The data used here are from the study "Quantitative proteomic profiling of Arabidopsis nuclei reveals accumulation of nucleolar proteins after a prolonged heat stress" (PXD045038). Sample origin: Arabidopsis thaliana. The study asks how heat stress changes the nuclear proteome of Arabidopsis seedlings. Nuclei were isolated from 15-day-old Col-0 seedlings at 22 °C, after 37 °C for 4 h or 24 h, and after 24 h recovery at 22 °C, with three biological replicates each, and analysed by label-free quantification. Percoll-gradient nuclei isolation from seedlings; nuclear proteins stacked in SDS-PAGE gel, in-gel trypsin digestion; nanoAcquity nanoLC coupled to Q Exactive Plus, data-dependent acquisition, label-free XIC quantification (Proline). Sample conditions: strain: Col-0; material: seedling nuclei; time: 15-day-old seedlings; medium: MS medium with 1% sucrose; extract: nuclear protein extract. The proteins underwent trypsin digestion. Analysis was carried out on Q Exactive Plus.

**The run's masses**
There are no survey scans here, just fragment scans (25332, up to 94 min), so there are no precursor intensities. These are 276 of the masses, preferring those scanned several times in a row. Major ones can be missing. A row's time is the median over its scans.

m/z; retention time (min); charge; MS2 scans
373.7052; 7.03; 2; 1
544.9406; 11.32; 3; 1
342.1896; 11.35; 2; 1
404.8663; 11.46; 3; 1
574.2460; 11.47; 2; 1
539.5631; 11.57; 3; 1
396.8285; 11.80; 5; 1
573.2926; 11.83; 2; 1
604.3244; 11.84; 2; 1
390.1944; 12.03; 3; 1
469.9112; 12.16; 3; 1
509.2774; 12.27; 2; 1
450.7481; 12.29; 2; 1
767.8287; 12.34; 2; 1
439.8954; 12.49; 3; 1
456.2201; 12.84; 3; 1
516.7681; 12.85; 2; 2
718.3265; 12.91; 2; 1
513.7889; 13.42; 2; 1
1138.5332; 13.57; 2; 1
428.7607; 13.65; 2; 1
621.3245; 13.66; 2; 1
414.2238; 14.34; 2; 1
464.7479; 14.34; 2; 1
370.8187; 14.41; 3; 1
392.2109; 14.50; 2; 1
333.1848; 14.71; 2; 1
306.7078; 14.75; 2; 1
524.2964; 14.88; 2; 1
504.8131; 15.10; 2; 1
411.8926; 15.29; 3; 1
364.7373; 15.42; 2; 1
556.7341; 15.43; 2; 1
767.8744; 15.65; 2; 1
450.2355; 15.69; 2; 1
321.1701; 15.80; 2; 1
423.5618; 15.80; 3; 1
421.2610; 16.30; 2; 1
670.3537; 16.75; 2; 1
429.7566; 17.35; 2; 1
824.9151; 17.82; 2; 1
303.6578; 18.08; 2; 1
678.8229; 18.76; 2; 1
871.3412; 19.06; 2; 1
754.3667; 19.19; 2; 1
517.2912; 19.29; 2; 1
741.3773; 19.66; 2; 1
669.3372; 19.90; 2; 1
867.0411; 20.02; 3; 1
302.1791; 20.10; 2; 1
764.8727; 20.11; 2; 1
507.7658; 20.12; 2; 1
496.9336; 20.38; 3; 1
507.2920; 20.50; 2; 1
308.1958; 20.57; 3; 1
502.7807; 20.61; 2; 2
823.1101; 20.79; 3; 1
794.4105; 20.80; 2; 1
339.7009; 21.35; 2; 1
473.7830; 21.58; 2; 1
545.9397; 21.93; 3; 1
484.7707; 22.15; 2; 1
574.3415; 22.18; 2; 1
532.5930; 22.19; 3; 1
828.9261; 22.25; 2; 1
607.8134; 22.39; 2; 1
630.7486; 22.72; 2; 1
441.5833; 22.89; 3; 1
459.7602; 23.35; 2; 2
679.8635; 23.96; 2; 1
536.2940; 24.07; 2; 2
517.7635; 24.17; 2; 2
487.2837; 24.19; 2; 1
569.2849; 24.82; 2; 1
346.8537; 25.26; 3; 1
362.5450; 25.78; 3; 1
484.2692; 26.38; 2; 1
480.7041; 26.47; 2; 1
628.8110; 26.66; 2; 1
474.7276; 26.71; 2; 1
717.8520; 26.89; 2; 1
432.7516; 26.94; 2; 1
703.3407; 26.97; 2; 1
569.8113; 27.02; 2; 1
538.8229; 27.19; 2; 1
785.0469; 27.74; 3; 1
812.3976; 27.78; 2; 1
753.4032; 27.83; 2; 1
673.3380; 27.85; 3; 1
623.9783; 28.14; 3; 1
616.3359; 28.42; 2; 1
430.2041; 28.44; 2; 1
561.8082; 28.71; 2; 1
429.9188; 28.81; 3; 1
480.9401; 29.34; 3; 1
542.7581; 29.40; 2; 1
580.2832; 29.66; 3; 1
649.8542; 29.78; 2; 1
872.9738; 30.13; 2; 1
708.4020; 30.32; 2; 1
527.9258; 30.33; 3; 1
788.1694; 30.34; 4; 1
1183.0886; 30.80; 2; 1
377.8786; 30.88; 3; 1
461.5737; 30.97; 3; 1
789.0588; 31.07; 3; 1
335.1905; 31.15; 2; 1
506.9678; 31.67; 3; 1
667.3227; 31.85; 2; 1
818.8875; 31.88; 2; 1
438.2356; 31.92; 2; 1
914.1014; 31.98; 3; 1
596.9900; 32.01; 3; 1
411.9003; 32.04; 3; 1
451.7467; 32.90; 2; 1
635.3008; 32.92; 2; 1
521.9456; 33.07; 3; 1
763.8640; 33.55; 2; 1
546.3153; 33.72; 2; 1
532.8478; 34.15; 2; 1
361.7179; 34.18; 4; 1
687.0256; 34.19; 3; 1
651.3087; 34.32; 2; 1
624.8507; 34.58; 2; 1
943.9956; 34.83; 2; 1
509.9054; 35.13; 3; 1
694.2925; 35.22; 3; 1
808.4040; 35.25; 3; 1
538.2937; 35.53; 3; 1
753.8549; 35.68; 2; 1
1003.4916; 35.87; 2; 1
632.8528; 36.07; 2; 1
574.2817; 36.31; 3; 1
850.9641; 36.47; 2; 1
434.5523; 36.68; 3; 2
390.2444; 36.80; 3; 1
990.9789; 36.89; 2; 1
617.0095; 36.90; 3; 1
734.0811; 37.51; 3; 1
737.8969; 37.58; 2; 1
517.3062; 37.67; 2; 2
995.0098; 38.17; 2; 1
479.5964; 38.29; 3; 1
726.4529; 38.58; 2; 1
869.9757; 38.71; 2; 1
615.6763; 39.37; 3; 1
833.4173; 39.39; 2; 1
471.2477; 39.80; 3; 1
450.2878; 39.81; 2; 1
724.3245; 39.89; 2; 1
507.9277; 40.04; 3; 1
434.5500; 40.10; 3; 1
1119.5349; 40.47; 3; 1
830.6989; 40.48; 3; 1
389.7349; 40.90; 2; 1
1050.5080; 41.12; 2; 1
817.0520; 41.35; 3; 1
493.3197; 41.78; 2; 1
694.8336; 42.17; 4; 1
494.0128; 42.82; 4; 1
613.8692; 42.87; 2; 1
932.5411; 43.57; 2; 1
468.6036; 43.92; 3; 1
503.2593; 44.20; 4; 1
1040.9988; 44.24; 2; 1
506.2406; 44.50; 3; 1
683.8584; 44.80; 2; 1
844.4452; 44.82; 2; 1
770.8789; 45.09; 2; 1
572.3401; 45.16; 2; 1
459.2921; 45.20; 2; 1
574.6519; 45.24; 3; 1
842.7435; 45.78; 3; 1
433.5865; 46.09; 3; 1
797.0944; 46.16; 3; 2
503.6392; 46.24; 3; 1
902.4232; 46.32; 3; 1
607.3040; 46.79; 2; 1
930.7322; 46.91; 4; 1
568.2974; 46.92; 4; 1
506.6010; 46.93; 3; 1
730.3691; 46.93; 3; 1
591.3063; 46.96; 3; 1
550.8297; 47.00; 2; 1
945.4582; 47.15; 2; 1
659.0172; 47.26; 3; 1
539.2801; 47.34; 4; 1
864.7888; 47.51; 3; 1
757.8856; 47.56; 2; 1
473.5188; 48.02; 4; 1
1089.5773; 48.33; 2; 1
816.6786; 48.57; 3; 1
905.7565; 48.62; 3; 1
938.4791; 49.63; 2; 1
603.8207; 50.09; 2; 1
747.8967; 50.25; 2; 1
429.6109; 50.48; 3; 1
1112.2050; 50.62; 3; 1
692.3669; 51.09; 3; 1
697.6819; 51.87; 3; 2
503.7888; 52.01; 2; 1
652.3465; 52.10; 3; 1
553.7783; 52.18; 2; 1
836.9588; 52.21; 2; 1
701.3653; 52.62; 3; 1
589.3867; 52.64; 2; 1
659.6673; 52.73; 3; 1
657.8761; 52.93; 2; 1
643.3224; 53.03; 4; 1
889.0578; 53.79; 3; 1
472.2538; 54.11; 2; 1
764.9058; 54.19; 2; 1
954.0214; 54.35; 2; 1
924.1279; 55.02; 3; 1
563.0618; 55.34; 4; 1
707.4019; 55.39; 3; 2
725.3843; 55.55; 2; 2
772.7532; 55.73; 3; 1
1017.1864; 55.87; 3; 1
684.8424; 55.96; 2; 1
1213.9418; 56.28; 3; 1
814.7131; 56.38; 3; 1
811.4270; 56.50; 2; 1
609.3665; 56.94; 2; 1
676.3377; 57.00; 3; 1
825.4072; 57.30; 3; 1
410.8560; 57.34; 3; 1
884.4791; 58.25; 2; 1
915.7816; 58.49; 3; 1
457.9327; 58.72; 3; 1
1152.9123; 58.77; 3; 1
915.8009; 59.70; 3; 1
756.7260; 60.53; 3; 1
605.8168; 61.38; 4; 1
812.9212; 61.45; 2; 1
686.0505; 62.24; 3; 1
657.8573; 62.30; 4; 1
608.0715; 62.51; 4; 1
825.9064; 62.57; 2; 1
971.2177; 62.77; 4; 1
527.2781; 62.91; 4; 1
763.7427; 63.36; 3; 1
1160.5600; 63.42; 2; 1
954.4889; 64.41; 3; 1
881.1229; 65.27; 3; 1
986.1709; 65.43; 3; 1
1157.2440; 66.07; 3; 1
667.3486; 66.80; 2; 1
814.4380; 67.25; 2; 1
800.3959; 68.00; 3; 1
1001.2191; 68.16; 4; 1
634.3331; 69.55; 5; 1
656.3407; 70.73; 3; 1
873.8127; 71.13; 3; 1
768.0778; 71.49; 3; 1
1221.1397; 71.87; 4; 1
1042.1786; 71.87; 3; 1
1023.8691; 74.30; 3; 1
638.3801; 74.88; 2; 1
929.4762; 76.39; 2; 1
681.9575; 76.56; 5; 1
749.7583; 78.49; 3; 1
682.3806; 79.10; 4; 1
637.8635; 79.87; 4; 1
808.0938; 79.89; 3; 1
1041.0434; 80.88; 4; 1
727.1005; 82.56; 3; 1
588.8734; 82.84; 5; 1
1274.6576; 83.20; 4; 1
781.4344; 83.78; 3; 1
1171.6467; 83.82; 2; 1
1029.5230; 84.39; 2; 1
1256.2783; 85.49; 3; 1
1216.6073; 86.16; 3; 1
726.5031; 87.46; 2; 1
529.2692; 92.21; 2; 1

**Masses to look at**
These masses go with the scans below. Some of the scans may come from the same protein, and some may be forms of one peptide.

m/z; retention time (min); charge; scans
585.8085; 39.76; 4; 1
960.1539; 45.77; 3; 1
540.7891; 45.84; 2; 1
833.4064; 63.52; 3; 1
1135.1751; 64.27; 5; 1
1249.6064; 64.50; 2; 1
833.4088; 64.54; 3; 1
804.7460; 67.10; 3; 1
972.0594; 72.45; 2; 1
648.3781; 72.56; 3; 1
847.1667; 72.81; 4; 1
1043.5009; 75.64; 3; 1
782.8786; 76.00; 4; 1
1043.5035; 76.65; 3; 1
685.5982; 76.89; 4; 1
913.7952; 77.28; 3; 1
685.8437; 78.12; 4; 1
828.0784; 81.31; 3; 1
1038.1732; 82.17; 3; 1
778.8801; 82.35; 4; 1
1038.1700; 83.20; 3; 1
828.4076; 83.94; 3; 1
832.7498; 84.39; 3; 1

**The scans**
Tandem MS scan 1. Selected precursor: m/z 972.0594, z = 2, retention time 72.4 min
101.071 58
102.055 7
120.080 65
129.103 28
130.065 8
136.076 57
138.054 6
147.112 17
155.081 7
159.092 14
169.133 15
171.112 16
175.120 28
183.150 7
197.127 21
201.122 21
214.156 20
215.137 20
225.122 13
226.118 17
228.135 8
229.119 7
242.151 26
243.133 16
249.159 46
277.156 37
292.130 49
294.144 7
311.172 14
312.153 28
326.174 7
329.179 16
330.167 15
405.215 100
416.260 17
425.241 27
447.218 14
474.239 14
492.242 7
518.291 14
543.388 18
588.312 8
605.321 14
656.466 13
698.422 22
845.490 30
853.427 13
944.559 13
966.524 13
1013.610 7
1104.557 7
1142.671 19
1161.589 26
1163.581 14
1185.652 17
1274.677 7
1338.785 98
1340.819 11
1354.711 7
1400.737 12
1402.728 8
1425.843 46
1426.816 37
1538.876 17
Interpretation: LYQLSPVEDLELGLLLK
Est. probability: 99%
Also possible: none close
Protein: Methylesterase 2 (MES2, O80476)
Matched peaks:
101.071,imm. Q
102.055,imm. E
129.103,y1-H2O+
136.076,imm. Y
147.112,y1+
249.159,a2+
277.156,b2+
311.172,int QLS-H2O
329.179,int QLS
405.215,b3+
492.242,int YQLS
518.291,b4+
543.388,y5+
588.312,b5-NH3+
605.321,b5+
656.466,y6+
1013.610,y9+
1142.671,y10+
1338.785,y12+
1400.737,b12+
1425.843,y13+
1538.876,y14+

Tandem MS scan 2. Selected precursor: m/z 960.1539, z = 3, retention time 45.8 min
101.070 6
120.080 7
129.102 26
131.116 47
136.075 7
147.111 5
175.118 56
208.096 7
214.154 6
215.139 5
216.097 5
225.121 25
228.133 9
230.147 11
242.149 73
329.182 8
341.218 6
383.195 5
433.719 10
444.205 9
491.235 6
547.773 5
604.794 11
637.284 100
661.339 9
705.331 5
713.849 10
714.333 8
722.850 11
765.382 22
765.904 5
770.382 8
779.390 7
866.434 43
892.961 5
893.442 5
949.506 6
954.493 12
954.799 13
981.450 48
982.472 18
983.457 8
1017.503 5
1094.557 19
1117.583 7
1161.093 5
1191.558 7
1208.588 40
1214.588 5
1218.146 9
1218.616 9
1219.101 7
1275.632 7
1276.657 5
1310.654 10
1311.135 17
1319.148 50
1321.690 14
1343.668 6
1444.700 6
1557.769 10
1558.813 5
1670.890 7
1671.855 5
Interpretation: (-17.03)-QGVEKM(+15.99)DGPPKFLMLNLNEIESSFR
Est. probability: 80%
Also possible: (-17.03)-QGVEKMDGPPKFLM(+15.99)LNLNEIESSFR (prob. 5%)
Protein: hypothetical protein (AT9943_LOCUS7936, A0A7G2E9Q5)
Matched peaks, assuming the first:
101.070,imm. Q
120.080,imm. F
175.118,y1+
341.218,int LNL
491.235,y8++
547.773,y9++
604.794,y10++
661.339,y11++
705.331,b13-NH3++
713.849,b13++
770.382,b14-H2O++
779.390,b14++
981.450,y8+
1094.557,y9+
1191.558,y10-NH3+
1208.588,y10+
1321.690,y11+
1343.668,b24-H2O++
1557.769,b14+

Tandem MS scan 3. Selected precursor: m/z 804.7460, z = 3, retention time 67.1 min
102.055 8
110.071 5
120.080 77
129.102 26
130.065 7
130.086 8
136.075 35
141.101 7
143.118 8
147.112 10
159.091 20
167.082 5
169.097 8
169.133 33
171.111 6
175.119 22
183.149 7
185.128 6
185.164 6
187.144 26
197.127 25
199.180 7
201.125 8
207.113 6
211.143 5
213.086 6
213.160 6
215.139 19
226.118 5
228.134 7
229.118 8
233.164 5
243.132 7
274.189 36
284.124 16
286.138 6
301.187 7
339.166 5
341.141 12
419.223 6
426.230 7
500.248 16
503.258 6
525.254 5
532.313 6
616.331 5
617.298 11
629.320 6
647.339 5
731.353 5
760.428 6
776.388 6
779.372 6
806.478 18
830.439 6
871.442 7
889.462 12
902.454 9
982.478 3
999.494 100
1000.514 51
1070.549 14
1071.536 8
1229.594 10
Interpretation: TLFGIDIEPADGLAPVWNNDVR
Est. probability: 99%
Also possible: none close
Protein: Organellar oligopeptidase A, chloroplastic/mitochondrial (OOP, Q94AM1)
Matched peaks:
102.055,imm. E
120.080,imm. F
141.101,int PA-CO
143.118,int GI-CO
159.091,imm. W
169.097,int PA
171.111,int GI
175.119,y1+
185.128,int LA
187.144,a2+
197.127,b2-H2O+
201.125,int ID-CO
215.139,b2+
229.118,int ID
243.132,int IE
274.189,y2+
284.124,int PAD
286.138,int GID
419.223,b4+
500.248,y8++
503.258,y4+
532.313,b5+
617.298,y5+
629.320,b6-H2O+
647.339,b6+
760.428,b7+
871.442,b8-H2O+
889.462,b8+
902.454,y7+
982.478,y8-NH3+
999.494,y8+
1070.549,y9+
1229.594,b12+

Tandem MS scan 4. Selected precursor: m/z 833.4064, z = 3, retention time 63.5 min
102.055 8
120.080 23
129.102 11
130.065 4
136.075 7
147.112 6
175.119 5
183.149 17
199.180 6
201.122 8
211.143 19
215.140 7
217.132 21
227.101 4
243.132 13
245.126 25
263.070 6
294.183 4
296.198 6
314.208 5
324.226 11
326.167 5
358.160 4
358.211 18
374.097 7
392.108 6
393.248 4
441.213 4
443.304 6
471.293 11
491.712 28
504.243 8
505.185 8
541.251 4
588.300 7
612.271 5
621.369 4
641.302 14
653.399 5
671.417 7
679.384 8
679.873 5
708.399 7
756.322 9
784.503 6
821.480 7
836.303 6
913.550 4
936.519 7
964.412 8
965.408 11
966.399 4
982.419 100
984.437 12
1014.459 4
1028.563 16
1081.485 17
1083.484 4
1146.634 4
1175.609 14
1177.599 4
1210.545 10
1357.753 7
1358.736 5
Interpretation: FPIISILEDM(+15.99)LEVPEDHNNEK
Est. probability: 99%
Also possible: none close
Protein: 17.6 kDa class II heat shock protein (HSP17.6, P29830)
Matched peaks:
102.055,imm. E
120.080,imm. F
129.102,y1-H2O+
147.112,y1+
183.149,int PI-CO
201.122,int IS
211.143,int PI
215.140,int LE-CO
217.132,a2+
227.101,int PE
243.132,int LE
245.126,b2+
263.070,int DM(+15.99)
296.198,int IIS-H2O
314.208,int IIS
324.226,int PII
326.167,int EVP
358.160,int LED
358.211,b3+
374.097,int EDM(+15.99)-H2O
392.108,int EDM(+15.99)
471.293,b4+
491.712,y8++
504.243,y4+
541.251,y9++
641.302,y5+
653.399,b6-H2O+
671.417,b6+
756.322,y6+
784.503,b7+
913.550,b8+
964.412,y8-H2O+
965.408,y8-NH3+
982.419,y8+
1014.459,y17++
1028.563,b9+
1081.485,y9+
1175.609,b10+
1210.545,y10+

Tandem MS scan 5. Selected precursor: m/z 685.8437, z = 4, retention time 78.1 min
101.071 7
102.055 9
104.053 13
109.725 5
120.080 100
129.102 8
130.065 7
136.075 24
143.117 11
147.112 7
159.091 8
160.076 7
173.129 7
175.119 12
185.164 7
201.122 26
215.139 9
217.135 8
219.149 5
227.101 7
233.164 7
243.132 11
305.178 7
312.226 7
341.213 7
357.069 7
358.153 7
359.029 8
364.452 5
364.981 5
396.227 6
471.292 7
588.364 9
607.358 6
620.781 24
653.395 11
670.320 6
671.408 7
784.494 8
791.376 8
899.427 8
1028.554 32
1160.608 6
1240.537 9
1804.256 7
Interpretation: FPIISILEDMLEVPEDHN(+0.98)NEKTR
Est. probability: 45%
Also possible: FPIISILEDMLEVPEDHNN(+0.98)EKTR (prob. 40%); something else (prob. 15%)
Protein: 17.6 kDa class II heat shock protein (HSP17.6, P29830)
Matched peaks, assuming the first:
102.055,imm. E
104.053,imm. M
120.080,imm. F
173.129,int IS-CO
175.119,y1+
201.122,int IS
215.139,int LE-CO
217.135,a2+
227.101,int PE
243.132,int LE
471.292,b4+
620.781,y10++
653.395,b6-H2O+
670.320,y11++
671.408,b6+
784.494,b7+
791.376,y13++
899.427,y7+
1028.554,b9+
1240.537,y10+

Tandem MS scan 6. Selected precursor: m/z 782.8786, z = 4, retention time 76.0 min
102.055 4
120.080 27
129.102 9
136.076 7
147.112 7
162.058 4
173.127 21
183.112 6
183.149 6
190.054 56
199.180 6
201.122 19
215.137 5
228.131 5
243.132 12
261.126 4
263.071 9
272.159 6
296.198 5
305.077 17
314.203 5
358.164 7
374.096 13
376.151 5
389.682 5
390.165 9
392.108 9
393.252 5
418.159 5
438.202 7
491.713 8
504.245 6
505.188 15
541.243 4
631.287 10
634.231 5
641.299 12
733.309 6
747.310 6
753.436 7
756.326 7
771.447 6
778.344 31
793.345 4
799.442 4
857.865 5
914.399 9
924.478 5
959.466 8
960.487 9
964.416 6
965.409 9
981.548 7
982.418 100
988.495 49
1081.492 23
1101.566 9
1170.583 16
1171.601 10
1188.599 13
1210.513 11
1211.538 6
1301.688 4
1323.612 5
Compared with scan 4, the neutral mass is about 630.29 Da heavier. Recurring here: scan 4's y1+, y4+, y5+, y6+, y8+, y8++, y9+ and y9++. Shifted by that mass: scan 4's b3+ to 988.495 (b8+ here), b4+ to 1101.566 (b9+ here), b6+ to 1301.688 (b11+ here).
Interpretation: (+42.01)-M(+15.99)DLGRFPIISILEDM(+15.99)LEVPEDHNNEK
Est. probability: 99%
Also possible: none close
Protein: 17.6 kDa class II heat shock protein (HSP17.6, P29830)
Matched peaks:
102.055,imm. E
120.080,imm. F
129.102,y1-H2O+
147.112,y1+
162.058,a1+
173.127,int IS-CO
183.112,int IS-H2O
190.054,b1+
201.122,int IS
215.137,int LE-CO
243.132,int LE
261.126,int M(+15.99)L
263.071,int DM(+15.99)
305.077,b2+
376.151,int DM(+15.99)L
389.682,b6++
390.165,a3+
392.108,int EDM(+15.99)
418.159,b3+
438.202,b7++
491.713,y8++
504.245,y4+
541.243,y9++
631.287,b5+
641.299,y5+
756.326,y6+
778.344,b6+
793.345,y13++
857.865,y14++
914.399,y15++
964.416,y8-H2O+
965.409,y8-NH3+
982.418,y8+
988.495,b8+
1081.492,y9+
1101.566,b9+
1170.583,b10-H2O+
1171.601,b10-NH3+
1188.599,b10+
1210.513,y10+
1301.688,b11+
1323.612,y11+

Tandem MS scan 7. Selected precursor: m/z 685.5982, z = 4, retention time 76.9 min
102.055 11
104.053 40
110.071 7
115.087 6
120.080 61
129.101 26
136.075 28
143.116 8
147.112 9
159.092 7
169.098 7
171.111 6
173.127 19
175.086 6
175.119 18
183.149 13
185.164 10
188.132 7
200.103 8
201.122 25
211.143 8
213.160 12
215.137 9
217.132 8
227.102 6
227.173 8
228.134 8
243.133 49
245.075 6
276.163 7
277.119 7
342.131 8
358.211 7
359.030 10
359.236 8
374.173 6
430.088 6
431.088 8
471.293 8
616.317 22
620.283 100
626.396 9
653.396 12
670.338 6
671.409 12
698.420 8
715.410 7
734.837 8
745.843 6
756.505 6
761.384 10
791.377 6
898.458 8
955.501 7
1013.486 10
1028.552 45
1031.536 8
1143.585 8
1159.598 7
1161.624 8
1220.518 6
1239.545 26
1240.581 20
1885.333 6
Against scan 4, the neutral mass is about 241.17 Da heavier. Shared peaks include scan 4's b3+, b4+, b6+ and b9+.
Interpretation: FPIISILEDMLEVPEDHNNEKTR
Est. probability: 99%
Also possible: none close
Protein: 17.6 kDa class II heat shock protein (HSP17.6, P29830)
Matched peaks:
102.055,imm. E
104.053,imm. M
110.071,imm. H
120.080,imm. F
173.127,int IS-CO
175.119,y1+
183.149,int PI-CO
201.122,int IS
211.143,int PI
215.137,int LE-CO
217.132,a2+
227.102,int PE
227.173,int II
243.133,int LE
245.075,int ED
276.163,y2+
358.211,b3+
374.173,int MLE
471.293,b4+
620.283,y10++
653.396,b6-H2O+
671.409,b6+
761.384,y6+
898.458,y7+
1013.486,y8+
1028.552,b9+
1159.598,b10+
1239.545,y10+

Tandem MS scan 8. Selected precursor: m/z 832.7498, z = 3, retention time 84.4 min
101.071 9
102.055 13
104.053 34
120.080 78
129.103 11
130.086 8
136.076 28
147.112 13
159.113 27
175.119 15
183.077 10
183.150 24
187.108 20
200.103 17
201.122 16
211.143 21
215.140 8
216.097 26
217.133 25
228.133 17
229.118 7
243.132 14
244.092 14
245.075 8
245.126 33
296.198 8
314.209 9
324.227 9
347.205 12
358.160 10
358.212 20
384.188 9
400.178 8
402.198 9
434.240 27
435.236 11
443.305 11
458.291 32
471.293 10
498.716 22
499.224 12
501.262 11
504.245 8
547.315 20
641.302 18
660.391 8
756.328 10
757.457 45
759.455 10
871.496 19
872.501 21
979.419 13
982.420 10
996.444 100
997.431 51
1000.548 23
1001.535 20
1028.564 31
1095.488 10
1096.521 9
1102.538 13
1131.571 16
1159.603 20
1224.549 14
Against scan 4, this peptide measures about 1.97 Da lighter. Recurring here: scan 4's b2+, b3+, b4+, b9+, y1+, y4+, y5+ and y6+.
Interpretation: FPIISILEDMLEVPE(+14.02)DHNNEK
Est. probability: 85%
Also possible: something else (prob. 15%)
Protein: 17.6 kDa class II heat shock protein (HSP17.6, P29830)
Matched peaks:
102.055,imm. E
104.053,imm. M
120.080,imm. F
129.103,y1-H2O+
130.086,y1-NH3+
147.112,y1+
217.133,a2+
245.126,b2+
296.198,int IIS-H2O
314.209,int IIS
324.227,int PII
358.160,int LED
358.212,b3+
471.293,b4+
498.716,y8++
504.245,y4+
641.302,y5+
756.328,y6+
979.419,y8-NH3+
996.444,y8+
1028.564,b9+
1095.488,y9+
1102.538,b19-NH3++
1159.603,b10+
1224.549,y10+

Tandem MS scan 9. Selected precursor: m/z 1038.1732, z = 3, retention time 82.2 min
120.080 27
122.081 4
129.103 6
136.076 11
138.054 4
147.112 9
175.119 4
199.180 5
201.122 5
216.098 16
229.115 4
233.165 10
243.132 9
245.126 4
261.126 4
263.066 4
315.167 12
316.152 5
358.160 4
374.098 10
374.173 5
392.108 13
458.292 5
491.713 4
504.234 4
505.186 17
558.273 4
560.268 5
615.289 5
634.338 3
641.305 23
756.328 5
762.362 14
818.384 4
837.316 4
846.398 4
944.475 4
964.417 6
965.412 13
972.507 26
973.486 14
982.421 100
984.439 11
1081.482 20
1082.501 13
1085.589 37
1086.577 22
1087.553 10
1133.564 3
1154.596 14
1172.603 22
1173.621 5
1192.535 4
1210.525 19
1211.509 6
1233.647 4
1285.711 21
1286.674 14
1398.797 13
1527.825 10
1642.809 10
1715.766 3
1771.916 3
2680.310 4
Against scan 6, the neutral mass is about 15.99 Da lighter. The peaks in common include that scan's y1+, y4+, y5+, y6+, y8+, y8++, y9+ and y10+. Moved by the same mass: scan 6's b5+ to 615.289, b6+ to 762.362, b8+ to 972.507, b9+ to 1085.589, b10+ to 1172.603.
Interpretation: (+42.01)-MDLGRFPIISILEDM(+15.99)LEVPEDHNNEK
Est. probability: 99%
Also possible: none close
Protein: 17.6 kDa class II heat shock protein (HSP17.6, P29830)
Matched peaks:
120.080,imm. F
129.103,y1-H2O+
147.112,y1+
201.122,int IS
243.132,int LE
245.126,int FP
261.126,int M(+15.99)L
358.160,int LED
374.173,a3+
491.713,y8++
504.234,y4+
615.289,b5+
634.338,b11-H2O++
641.305,y5+
756.328,y6+
762.362,b6+
964.417,y8-H2O+
965.412,y8-NH3+
972.507,b8+
982.421,y8+
1081.482,y9+
1085.589,b9+
1154.596,b10-H2O+
1172.603,b10+
1192.535,y10-H2O+
1210.525,y10+
1285.711,b11+
1398.797,b12+
1527.825,b13+

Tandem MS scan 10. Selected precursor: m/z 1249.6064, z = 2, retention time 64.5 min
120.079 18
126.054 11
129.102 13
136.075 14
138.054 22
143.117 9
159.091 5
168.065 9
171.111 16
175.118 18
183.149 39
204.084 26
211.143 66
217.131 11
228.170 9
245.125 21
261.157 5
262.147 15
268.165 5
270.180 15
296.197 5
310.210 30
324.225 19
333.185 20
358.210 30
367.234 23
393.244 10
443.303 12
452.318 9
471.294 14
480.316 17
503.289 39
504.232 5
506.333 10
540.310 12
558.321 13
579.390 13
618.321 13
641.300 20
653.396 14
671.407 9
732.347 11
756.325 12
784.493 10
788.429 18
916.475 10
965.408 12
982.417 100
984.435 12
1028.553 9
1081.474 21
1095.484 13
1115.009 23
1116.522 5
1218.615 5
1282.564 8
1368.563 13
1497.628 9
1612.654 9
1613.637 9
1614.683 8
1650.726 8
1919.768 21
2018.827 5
Same neutral mass as scan 4, at another charge. The peaks in common include scan 4's b6+, b7+, b9+, y4+, y5+, y6+, y8+ and y9+.
Interpretation: FPIISILEDM(+15.99)LEVPEDHNNEK
Est. probability: 99%
Also possible: none close
Protein: 17.6 kDa class II heat shock protein (HSP17.6, P29830)
Matched peaks:
120.079,imm. F
129.102,y1-H2O+
217.131,a2+
245.125,b2+
324.225,int PII
358.210,b3+
471.294,b4+
504.232,y4+
540.310,b5-H2O+
558.321,b5+
641.300,y5+
653.396,b6-H2O+
671.407,b6+
756.325,y6+
784.493,b7+
965.408,y8-NH3+
982.417,y8+
1028.553,b9+
1081.474,y9+

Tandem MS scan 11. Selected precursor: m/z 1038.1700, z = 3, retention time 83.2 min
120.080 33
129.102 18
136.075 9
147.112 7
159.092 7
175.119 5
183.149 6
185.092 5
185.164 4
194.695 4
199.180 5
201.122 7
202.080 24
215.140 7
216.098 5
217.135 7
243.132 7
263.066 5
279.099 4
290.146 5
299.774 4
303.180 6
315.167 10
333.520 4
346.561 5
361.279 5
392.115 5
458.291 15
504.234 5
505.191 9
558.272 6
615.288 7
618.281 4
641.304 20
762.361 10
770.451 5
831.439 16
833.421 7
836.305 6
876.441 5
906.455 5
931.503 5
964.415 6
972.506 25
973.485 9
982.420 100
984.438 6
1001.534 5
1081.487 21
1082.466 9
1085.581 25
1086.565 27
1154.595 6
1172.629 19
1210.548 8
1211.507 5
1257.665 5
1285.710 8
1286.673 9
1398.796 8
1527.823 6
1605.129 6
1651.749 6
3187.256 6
The same precursor as scan 9. The peaks in common include that scan's b12+, b13+, y1+, y4+, y5+, y8+, y9+ and y10+.
Interpretation: (+42.01)-MDLGRFPIISILEDM(+15.99)LEVPEDHNNEK
Est. probability: 99%
Also possible: none close
Protein: 17.6 kDa class II heat shock protein (HSP17.6, P29830)
Matched peaks:
120.080,imm. F
129.102,y1-H2O+
147.112,y1+
201.122,int IS
215.140,int LE-CO
243.132,int LE
392.115,int EDM(+15.99)
504.234,y4+
615.288,b5+
641.304,y5+
762.361,b6+
964.415,y8-H2O+
972.506,b8+
982.420,y8+
1081.487,y9+
1085.581,b9+
1154.595,b10-H2O+
1172.629,b10+
1210.548,y10+
1285.710,b11+
1398.796,b12+
1527.823,b13+

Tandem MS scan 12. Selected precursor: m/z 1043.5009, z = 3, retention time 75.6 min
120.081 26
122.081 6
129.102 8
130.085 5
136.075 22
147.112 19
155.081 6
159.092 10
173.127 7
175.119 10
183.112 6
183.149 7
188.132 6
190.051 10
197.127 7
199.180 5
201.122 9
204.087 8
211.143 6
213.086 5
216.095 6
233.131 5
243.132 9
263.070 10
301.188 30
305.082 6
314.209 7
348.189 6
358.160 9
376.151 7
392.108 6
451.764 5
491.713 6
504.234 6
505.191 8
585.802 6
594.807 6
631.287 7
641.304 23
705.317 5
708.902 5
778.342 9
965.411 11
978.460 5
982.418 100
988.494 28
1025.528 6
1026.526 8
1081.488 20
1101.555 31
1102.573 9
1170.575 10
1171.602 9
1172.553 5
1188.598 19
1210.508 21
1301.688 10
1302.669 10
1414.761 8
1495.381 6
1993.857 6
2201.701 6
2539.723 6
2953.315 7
Same neutral mass as scan 6, at another charge and at about the same time. Shared peaks include scan 6's b10+, b11+, y1+, y4+, y5+, y8+, y8++ and y9+.
Interpretation: (+42.01)-M(+15.99)DLGRFPIISILEDM(+15.99)LEVPEDHNNEK
Est. probability: 99%
Also possible: none close
Protein: 17.6 kDa class II heat shock protein (HSP17.6, P29830)
Matched peaks:
120.081,imm. F
129.102,y1-H2O+
130.085,y1-NH3+
147.112,y1+
173.127,int IS-CO
183.112,int IS-H2O
183.149,int PI-CO
190.051,b1+
197.127,int VP
201.122,int IS
211.143,int PI
243.132,int LE
263.070,int DM(+15.99)
305.082,b2+
314.209,int IIS
358.160,int LED
376.151,int DM(+15.99)L
392.108,int EDM(+15.99)
491.713,y8++
504.234,y4+
505.191,int LEDM(+15.99)
585.802,b10-H2O++
594.807,b10++
631.287,b5+
641.304,y5+
778.342,b6+
965.411,y8-NH3+
982.418,y8+
988.494,b8+
1081.488,y9+
1101.555,b9+
1170.575,b10-H2O+
1171.602,b10-NH3+
1188.598,b10+
1301.688,b11+
1414.761,b12+

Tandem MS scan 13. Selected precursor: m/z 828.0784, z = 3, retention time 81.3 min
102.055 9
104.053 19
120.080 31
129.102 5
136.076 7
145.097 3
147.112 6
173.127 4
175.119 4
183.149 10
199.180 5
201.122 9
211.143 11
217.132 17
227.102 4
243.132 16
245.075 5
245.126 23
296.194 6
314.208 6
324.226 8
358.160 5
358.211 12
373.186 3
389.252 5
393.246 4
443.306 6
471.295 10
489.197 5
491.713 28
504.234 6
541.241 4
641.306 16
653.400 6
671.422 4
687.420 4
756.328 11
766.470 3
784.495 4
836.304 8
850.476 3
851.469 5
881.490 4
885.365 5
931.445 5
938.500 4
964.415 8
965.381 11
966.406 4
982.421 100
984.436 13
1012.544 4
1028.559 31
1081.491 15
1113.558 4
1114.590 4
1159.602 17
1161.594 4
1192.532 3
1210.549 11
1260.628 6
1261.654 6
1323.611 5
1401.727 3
Against scan 8, this peptide measures about 14.01 Da lighter. The peaks in common include scan 8's b3+, b4+, b9+, b10+, y1+, y4+, y5+ and y6+. Moved by the same mass, divided by the ion's charge: that scan's y8+ to 982.421, y8++ to 491.713, y9+ to 1081.491.
Interpretation: FPIISILEDMLEVPEDHNNEK
Est. probability: 98%
Also possible: none close
Protein: 17.6 kDa class II heat shock protein (HSP17.6, P29830)
Matched peaks:
102.055,imm. E
104.053,imm. M
120.080,imm. F
129.102,y1-H2O+
147.112,y1+
173.127,int IS-CO
183.149,int PI-CO
201.122,int IS
211.143,int PI
217.132,a2+
227.102,int PE
243.132,int LE
245.075,int ED
245.126,b2+
296.194,int IIS-H2O
314.208,int IIS
324.226,int PII
358.160,int LED
358.211,b3+
471.295,b4+
489.197,int LEDM
491.713,y8++
504.234,y4+
541.241,y9++
641.306,y5+
653.400,b6-H2O+
756.328,y6+
784.495,b7+
885.365,y7+
964.415,y8-H2O+
965.381,y8-NH3+
982.421,y8+
1028.559,b9+
1081.491,y9+
1159.602,b10+
1192.532,y10-H2O+
1323.611,y11+
1401.727,b12+

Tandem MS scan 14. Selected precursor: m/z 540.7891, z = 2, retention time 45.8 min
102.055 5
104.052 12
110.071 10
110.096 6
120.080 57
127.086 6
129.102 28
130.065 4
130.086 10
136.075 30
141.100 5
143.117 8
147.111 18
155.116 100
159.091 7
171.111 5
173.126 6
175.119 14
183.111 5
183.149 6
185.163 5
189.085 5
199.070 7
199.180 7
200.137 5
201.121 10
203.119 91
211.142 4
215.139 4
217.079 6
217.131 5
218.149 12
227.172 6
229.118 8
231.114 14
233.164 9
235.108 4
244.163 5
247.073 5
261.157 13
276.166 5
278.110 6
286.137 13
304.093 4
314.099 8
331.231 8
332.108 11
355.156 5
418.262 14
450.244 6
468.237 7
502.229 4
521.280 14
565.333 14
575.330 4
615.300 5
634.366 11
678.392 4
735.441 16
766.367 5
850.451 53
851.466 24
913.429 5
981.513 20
Interpretation: VMDGLFSLAK
Est. probability: 99%
Also possible: none close
Protein: Organellar oligopeptidase A, chloroplastic/mitochondrial (OOP, Q94AM1)
Matched peaks:
104.052,imm. M
120.080,imm. F
129.102,y1-H2O+
130.086,y1-NH3+
143.117,int GL-CO
147.111,y1+
171.111,int GL
200.137,y2-H2O+
201.121,y2-NH3+
203.119,a2+
218.149,y2+
231.114,b2+
233.164,int LF-CO
235.108,int FS
247.073,int MD
261.157,int LF
286.137,int DGL
304.093,int MDG
331.231,y3+
418.262,y4+
565.333,y5+
735.441,y7+
850.451,y8+
981.513,y9+

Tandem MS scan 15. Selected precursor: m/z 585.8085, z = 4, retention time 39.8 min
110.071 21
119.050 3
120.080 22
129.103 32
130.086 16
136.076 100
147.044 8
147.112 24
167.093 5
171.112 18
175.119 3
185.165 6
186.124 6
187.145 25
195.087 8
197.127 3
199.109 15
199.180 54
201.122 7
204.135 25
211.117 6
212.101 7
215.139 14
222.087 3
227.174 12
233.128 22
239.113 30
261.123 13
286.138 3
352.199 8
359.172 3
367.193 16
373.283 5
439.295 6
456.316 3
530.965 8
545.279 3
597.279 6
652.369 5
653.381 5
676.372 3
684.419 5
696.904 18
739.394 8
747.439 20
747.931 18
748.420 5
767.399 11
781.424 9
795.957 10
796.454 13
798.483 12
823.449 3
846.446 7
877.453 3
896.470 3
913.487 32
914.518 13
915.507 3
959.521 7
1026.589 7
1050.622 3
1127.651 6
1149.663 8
Interpretation: no reliable match

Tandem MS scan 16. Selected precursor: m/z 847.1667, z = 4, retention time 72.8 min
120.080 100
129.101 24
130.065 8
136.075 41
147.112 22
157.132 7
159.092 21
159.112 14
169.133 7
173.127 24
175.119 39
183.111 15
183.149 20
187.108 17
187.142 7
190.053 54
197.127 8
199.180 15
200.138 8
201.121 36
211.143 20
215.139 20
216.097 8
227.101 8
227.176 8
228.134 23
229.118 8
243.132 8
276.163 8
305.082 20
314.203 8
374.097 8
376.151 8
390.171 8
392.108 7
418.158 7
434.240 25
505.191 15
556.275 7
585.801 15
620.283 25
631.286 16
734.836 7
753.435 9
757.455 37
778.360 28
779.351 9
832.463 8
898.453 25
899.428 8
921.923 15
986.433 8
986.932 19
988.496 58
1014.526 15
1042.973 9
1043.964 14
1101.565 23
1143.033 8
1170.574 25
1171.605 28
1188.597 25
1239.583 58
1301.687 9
Relative to scan 6, the neutral mass is about 257.15 Da heavier. Shared peaks include scan 6's b2+, b3+, b5+, b6+, b8+, b9+, b10+ and b11+. Shifted by that mass, divided by the ion's charge: that scan's y5+ to 898.453 (y7+ here), y8+ to 1239.583 (y10+ here), y8++ to 620.283 (y10++ here), y13++ to 921.923 (y15++ here), y14++ to 986.433 (y16++ here).
Interpretation: (+42.01)-M(+15.99)DLGRFPIISILEDM(+15.99)LEVPEDHNNEKTR
Est. probability: 99%
Also possible: none close
Protein: 17.6 kDa class II heat shock protein (HSP17.6, P29830)
Matched peaks:
120.080,imm. F
169.133,int VP-CO
173.127,int IS-CO
175.119,y1+
183.111,int IS-H2O
183.149,int PI-CO
190.053,b1+
197.127,int VP
199.180,int II-CO
201.121,int IS
211.143,int PI
215.139,int LE-CO
227.101,int PE
227.176,int II
229.118,int DL
243.132,int LE
276.163,y2+
305.082,b2+
376.151,int DM(+15.99)L
390.171,a3+
418.158,b3+
585.801,b10-H2O++
620.283,y10++
631.286,b5+
778.360,b6+
898.453,y7+
921.923,y15++
986.433,y16++
988.496,b8+
1042.973,y17++
1101.565,b9+
1143.033,y19++
1171.605,b10-NH3+
1188.597,b10+
1239.583,y10+
1301.687,b11+

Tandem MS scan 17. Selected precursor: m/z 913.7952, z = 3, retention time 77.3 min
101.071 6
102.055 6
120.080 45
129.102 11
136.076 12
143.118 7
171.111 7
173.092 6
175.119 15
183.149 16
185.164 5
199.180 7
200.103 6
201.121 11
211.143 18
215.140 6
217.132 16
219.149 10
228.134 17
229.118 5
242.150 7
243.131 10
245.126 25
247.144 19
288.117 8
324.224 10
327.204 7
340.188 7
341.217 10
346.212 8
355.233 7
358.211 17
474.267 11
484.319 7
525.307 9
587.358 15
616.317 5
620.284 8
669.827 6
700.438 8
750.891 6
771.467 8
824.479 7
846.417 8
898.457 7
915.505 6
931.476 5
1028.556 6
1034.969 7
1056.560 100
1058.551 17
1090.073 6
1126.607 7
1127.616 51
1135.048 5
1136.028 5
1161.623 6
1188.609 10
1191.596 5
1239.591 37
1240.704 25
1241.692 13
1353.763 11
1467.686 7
Same neutral mass as scan 7, in a different charge state and at about the same time. Shared peaks include scan 7's b3+, b9+, y1+, y7+ and y10++.
Interpretation: FPIISILEDMLEVPEDHNNEKTR
Est. probability: 90%
Also possible: none close
Protein: 17.6 kDa class II heat shock protein (HSP17.6, P29830)
Matched peaks:
102.055,imm. E
120.080,imm. F
175.119,y1+
217.132,a2+
245.126,b2+
358.211,b3+
620.284,y10++
669.827,y11++
898.457,y7+
1028.556,b9+
1034.969,y17++
1135.048,y19++
1191.596,y20++
1239.591,y10+
1467.686,y12+

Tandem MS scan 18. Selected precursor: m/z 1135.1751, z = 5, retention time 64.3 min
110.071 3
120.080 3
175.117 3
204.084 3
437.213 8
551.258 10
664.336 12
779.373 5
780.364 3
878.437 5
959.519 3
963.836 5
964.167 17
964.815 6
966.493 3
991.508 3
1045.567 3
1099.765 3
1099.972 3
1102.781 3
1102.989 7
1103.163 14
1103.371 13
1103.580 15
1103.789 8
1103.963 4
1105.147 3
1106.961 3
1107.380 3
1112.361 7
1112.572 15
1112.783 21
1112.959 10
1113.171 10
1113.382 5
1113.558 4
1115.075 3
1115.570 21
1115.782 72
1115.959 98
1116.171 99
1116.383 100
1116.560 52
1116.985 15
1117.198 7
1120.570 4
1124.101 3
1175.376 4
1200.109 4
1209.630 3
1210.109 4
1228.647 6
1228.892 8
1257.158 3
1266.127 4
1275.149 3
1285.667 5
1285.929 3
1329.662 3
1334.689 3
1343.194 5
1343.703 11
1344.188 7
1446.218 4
Interpretation: no confident match

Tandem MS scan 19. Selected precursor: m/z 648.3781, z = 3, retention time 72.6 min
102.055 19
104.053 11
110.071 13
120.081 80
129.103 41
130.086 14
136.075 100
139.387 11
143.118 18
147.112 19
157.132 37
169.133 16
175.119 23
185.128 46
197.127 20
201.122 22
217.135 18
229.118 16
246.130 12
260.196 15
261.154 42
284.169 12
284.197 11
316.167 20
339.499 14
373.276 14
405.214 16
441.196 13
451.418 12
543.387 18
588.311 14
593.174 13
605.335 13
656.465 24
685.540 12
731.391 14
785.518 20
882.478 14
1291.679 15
The same neutral mass as scan 1, in a different charge state and at about the same time. Recurring here: scan 1's b3+, b5+, y1+, y5+ and y6+.
Interpretation: LYQLSPVEDLELGLLLK
Est. probability: 99%
Also possible: none close
Protein: Methylesterase 2 (MES2, O80476)
Matched peaks:
102.055,imm. E
129.103,y1-H2O+
130.086,y1-NH3+
136.075,imm. Y
147.112,y1+
260.196,y2+
284.197,int LGL
373.276,y3+
405.214,b3+
441.196,int PVED
543.387,y5+
588.311,b5-NH3+
605.335,b5+
656.465,y6+
785.518,y7+

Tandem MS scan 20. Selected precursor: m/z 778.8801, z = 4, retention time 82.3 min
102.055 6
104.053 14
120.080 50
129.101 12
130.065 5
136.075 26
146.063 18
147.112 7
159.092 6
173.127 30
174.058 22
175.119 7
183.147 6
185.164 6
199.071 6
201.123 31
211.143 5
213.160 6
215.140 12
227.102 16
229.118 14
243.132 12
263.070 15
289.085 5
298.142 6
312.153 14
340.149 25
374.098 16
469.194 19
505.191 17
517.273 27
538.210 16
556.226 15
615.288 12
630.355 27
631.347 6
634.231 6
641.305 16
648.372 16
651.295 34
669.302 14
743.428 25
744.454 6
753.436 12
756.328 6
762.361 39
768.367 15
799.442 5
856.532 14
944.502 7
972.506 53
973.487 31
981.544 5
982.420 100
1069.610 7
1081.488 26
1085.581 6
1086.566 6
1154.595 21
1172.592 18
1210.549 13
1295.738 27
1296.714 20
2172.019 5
The same neutral mass as scan 11, in a different charge state. Shared peaks include that scan's b6+, b8+, b9+, y1+, y5+, y8+, y9+ and y10+.
Interpretation: (+42.01)-MDLGRFPIISILEDM(+15.99)LEVPEDHNNEK
Est. probability: 99%
Also possible: none close
Protein: 17.6 kDa class II heat shock protein (HSP17.6, P29830)
Matched peaks:
102.055,imm. E
104.053,imm. M
120.080,imm. F
129.101,y1-H2O+
146.063,a1+
147.112,y1+
173.127,int IS-CO
174.058,b1+
183.147,int PI-CO
201.123,int IS
211.143,int PI
215.140,int LE-CO
227.102,int PE
229.118,int DL
243.132,int LE
263.070,int DM(+15.99)
289.085,b2+
312.153,y5-H2O++
615.288,b5+
641.305,y5+
756.328,y6+
762.361,b6+
944.502,a8+
972.506,b8+
982.420,y8+
1081.488,y9+
1085.581,b9+
1154.595,b10-H2O+
1172.592,b10+
1210.549,y10+

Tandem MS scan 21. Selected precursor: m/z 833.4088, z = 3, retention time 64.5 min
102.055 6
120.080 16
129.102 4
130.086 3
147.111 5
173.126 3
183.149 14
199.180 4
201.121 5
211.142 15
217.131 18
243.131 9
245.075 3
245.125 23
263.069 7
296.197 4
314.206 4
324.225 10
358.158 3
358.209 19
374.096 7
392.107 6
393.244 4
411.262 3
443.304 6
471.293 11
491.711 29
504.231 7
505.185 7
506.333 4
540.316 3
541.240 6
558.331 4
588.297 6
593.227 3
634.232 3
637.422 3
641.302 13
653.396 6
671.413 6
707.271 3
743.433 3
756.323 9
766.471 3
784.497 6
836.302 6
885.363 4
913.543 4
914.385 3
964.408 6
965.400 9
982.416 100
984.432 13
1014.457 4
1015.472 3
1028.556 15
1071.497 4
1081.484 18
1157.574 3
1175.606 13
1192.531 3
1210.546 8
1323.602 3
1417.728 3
Same neutral mass as scan 10, in a different charge state and at about the same time. Shared peaks include scan 10's b6+, b7+, b9+, y4+, y5+, y6+, y8+ and y9+.
Interpretation: FPIISILEDM(+15.99)LEVPEDHNNEK
Est. probability: 95%
Also possible: none close
Protein: 17.6 kDa class II heat shock protein (HSP17.6, P29830)
Matched peaks:
102.055,imm. E
120.080,imm. F
129.102,y1-H2O+
130.086,y1-NH3+
147.111,y1+
173.126,int IS-CO
183.149,int PI-CO
201.121,int IS
211.142,int PI
217.131,a2+
243.131,int LE
245.075,int ED
245.125,b2+
263.069,int DM(+15.99)
296.197,int IIS-H2O
314.206,int IIS
324.225,int PII
358.158,int LED
358.209,b3+
374.096,int EDM(+15.99)-H2O
392.107,int EDM(+15.99)
471.293,b4+
491.711,y8++
504.231,y4+
540.316,b5-H2O+
541.240,y9++
558.331,b5+
593.227,int PEDHN
637.422,int PIISIL
641.302,y5+
653.396,b6-H2O+
671.413,b6+
707.271,int PEDHNN
756.323,y6+
766.471,b7-H2O+
784.497,b7+
885.363,y7+
913.543,b8+
914.385,y15++
964.408,y8-H2O+
965.400,y8-NH3+
982.416,y8+
1014.457,y17++
1028.556,b9+
1081.484,y9+
1157.574,b10-H2O+
1175.606,b10+
1192.531,y10-H2O+
1210.546,y10+
1323.602,y11+
1417.728,b12+

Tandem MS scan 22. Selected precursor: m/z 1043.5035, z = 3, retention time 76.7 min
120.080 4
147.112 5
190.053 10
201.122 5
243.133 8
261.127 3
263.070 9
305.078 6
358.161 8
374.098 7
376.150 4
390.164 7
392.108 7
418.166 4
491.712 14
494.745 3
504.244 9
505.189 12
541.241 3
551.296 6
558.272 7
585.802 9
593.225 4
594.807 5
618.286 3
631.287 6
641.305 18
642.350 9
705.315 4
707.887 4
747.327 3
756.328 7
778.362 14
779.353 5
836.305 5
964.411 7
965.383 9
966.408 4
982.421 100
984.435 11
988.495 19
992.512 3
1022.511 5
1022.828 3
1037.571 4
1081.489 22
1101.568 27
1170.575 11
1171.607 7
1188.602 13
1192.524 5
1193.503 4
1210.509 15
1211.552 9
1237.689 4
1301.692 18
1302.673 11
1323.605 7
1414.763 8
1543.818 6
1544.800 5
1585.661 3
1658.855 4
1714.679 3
Same neutral mass as scan 6, in a different charge state. Shared peaks include that scan's y4+, y5+, y6+, y8+, y8++, y9+, y9++ and y11+.
Interpretation: (+42.01)-M(+15.99)DLGRFPIISILEDM(+15.99)LEVPEDHNNEK
Est. probability: 99%
Also possible: none close
Protein: 17.6 kDa class II heat shock protein (HSP17.6, P29830)
Matched peaks:
120.080,imm. F
147.112,y1+
190.053,b1+
201.122,int IS
243.133,int LE
261.127,int M(+15.99)L
263.070,int DM(+15.99)
305.078,b2+
358.161,int LED
390.164,a3+
418.166,b3+
491.712,y8++
494.745,b8++
504.244,y4+
541.241,y9++
551.296,b9++
585.802,b10-H2O++
594.807,b10++
631.287,b5+
641.305,y5+
642.350,b11-H2O++
707.887,b12++
756.328,y6+
778.362,b6+
964.411,y8-H2O+
965.383,y8-NH3+
982.421,y8+
988.495,b8+
1037.571,b9-CH4SO+
1081.489,y9+
1101.568,b9+
1170.575,b10-H2O+
1188.602,b10+
1192.524,y10-H2O+
1193.503,y10-NH3+
1237.689,b11-CH4SO+
1301.692,b11+
1323.605,y11+
1414.763,b12+
1543.818,b13+
1585.661,y13+
1658.855,b14+

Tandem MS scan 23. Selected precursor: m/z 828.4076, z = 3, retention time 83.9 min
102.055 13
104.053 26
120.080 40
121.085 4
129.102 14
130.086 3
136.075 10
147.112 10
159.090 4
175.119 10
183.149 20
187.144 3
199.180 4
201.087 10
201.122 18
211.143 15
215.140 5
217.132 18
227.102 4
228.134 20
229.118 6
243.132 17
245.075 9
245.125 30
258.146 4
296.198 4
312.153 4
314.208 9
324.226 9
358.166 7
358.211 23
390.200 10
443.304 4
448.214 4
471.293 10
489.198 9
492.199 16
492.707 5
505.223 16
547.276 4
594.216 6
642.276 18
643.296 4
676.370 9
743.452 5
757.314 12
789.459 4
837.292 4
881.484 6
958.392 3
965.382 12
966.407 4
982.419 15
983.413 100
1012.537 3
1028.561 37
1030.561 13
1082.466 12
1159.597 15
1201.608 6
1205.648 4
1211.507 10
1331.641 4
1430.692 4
Against scan 13, the neutral mass is about 0.99 Da heavier. Recurring here: scan 13's b2+, b3+, b4+, b9+, b10+ and y1+. Moved by the same mass, divided by the ion's charge: scan 13's y4+ to 505.223, y6+ to 757.314, y8+ to 983.413, y8++ to 492.199, y9+ to 1082.466.
Interpretation: FPIISILEDMLEVPEDHN(+0.98)NEK
Est. probability: 90%
Also possible: FPIISILEDMLEVPEDHNN(+0.98)EK (prob. 10%)
Protein: 17.6 kDa class II heat shock protein (HSP17.6, P29830)
Matched peaks, assuming the first:
102.055,imm. E
104.053,imm. M
120.080,imm. F
121.085,imm. F iso1
129.102,y1-H2O+
130.086,y1-NH3+
147.112,y1+
183.149,int PI-CO
201.122,int IS
211.143,int PI
215.140,int LE-CO
217.132,a2+
227.102,int PE
229.118,int EV
243.132,int LE
245.075,int ED
245.125,b2+
258.146,y2-H2O+
324.226,int PII
358.211,b3+
390.200,y3+
471.293,b4+
489.198,int LEDM
492.199,y8++
505.223,y4+
642.276,y5+
757.314,y6+
965.382,y8-H2O+
983.413,y8+
1028.561,b9+
1082.466,y9+
1159.597,b10+
1211.507,y10+

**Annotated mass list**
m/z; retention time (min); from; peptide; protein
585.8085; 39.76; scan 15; not assigned; -
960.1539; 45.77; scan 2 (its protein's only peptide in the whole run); (-17.03)-QGVEKM(+15.99)DGPPKFLMLNLNEIESSFR (site uncertain); hypothetical protein (A0A7G2E9Q5) (rests on one peptide)
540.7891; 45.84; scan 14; VMDGLFSLAK; OOP
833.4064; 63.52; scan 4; FPIISILEDM(+15.99)LEVPEDHNNEK; HSP17.6
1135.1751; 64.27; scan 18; not assigned; -
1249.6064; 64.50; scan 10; FPIISILEDM(+15.99)LEVPEDHNNEK; HSP17.6
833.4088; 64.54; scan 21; FPIISILEDM(+15.99)LEVPEDHNNEK; HSP17.6
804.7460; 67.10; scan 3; TLFGIDIEPADGLAPVWNNDVR; OOP
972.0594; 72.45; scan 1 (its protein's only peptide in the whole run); LYQLSPVEDLELGLLLK; MES2 (rests on one peptide)
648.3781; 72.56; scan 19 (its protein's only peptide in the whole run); LYQLSPVEDLELGLLLK; MES2 (rests on one peptide)
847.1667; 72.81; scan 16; (+42.01)-M(+15.99)DLGRFPIISILEDM(+15.99)LEVPEDHNNEKTR; HSP17.6
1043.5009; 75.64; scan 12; (+42.01)-M(+15.99)DLGRFPIISILEDM(+15.99)LEVPEDHNNEK; HSP17.6
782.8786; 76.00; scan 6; (+42.01)-M(+15.99)DLGRFPIISILEDM(+15.99)LEVPEDHNNEK; HSP17.6
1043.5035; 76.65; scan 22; (+42.01)-M(+15.99)DLGRFPIISILEDM(+15.99)LEVPEDHNNEK; HSP17.6
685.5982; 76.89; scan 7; FPIISILEDMLEVPEDHNNEKTR; HSP17.6
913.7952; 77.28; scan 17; FPIISILEDMLEVPEDHNNEKTR; HSP17.6
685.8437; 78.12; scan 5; FPIISILEDMLEVPEDHN(+0.98)NEKTR (site uncertain); HSP17.6
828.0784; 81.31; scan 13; FPIISILEDMLEVPEDHNNEK; HSP17.6
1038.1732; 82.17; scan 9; (+42.01)-MDLGRFPIISILEDM(+15.99)LEVPEDHNNEK; HSP17.6
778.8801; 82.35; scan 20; (+42.01)-MDLGRFPIISILEDM(+15.99)LEVPEDHNNEK; HSP17.6
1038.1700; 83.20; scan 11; (+42.01)-MDLGRFPIISILEDM(+15.99)LEVPEDHNNEK; HSP17.6
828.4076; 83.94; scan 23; FPIISILEDMLEVPEDHN(+0.98)NEK (site uncertain); HSP17.6
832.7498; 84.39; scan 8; FPIISILEDMLEVPE(+14.02)DHNNEK; HSP17.6

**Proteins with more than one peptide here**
- Scans 3 and 14: 2 peptides of Organellar oligopeptidase A, chloroplastic/mitochondrial (OOP, Q94AM1). These scans cover residues 459-490 of its 791 residues.
- Scans 4, 5, 6, 7, 8, 9, 10, 11, 12, 13, 16, 17, 20, 21, 22 and 23: 4 peptides of 17.6 kDa class II heat shock protein (HSP17.6, P29830). These scans cover residues 1-28 of its 155 residues.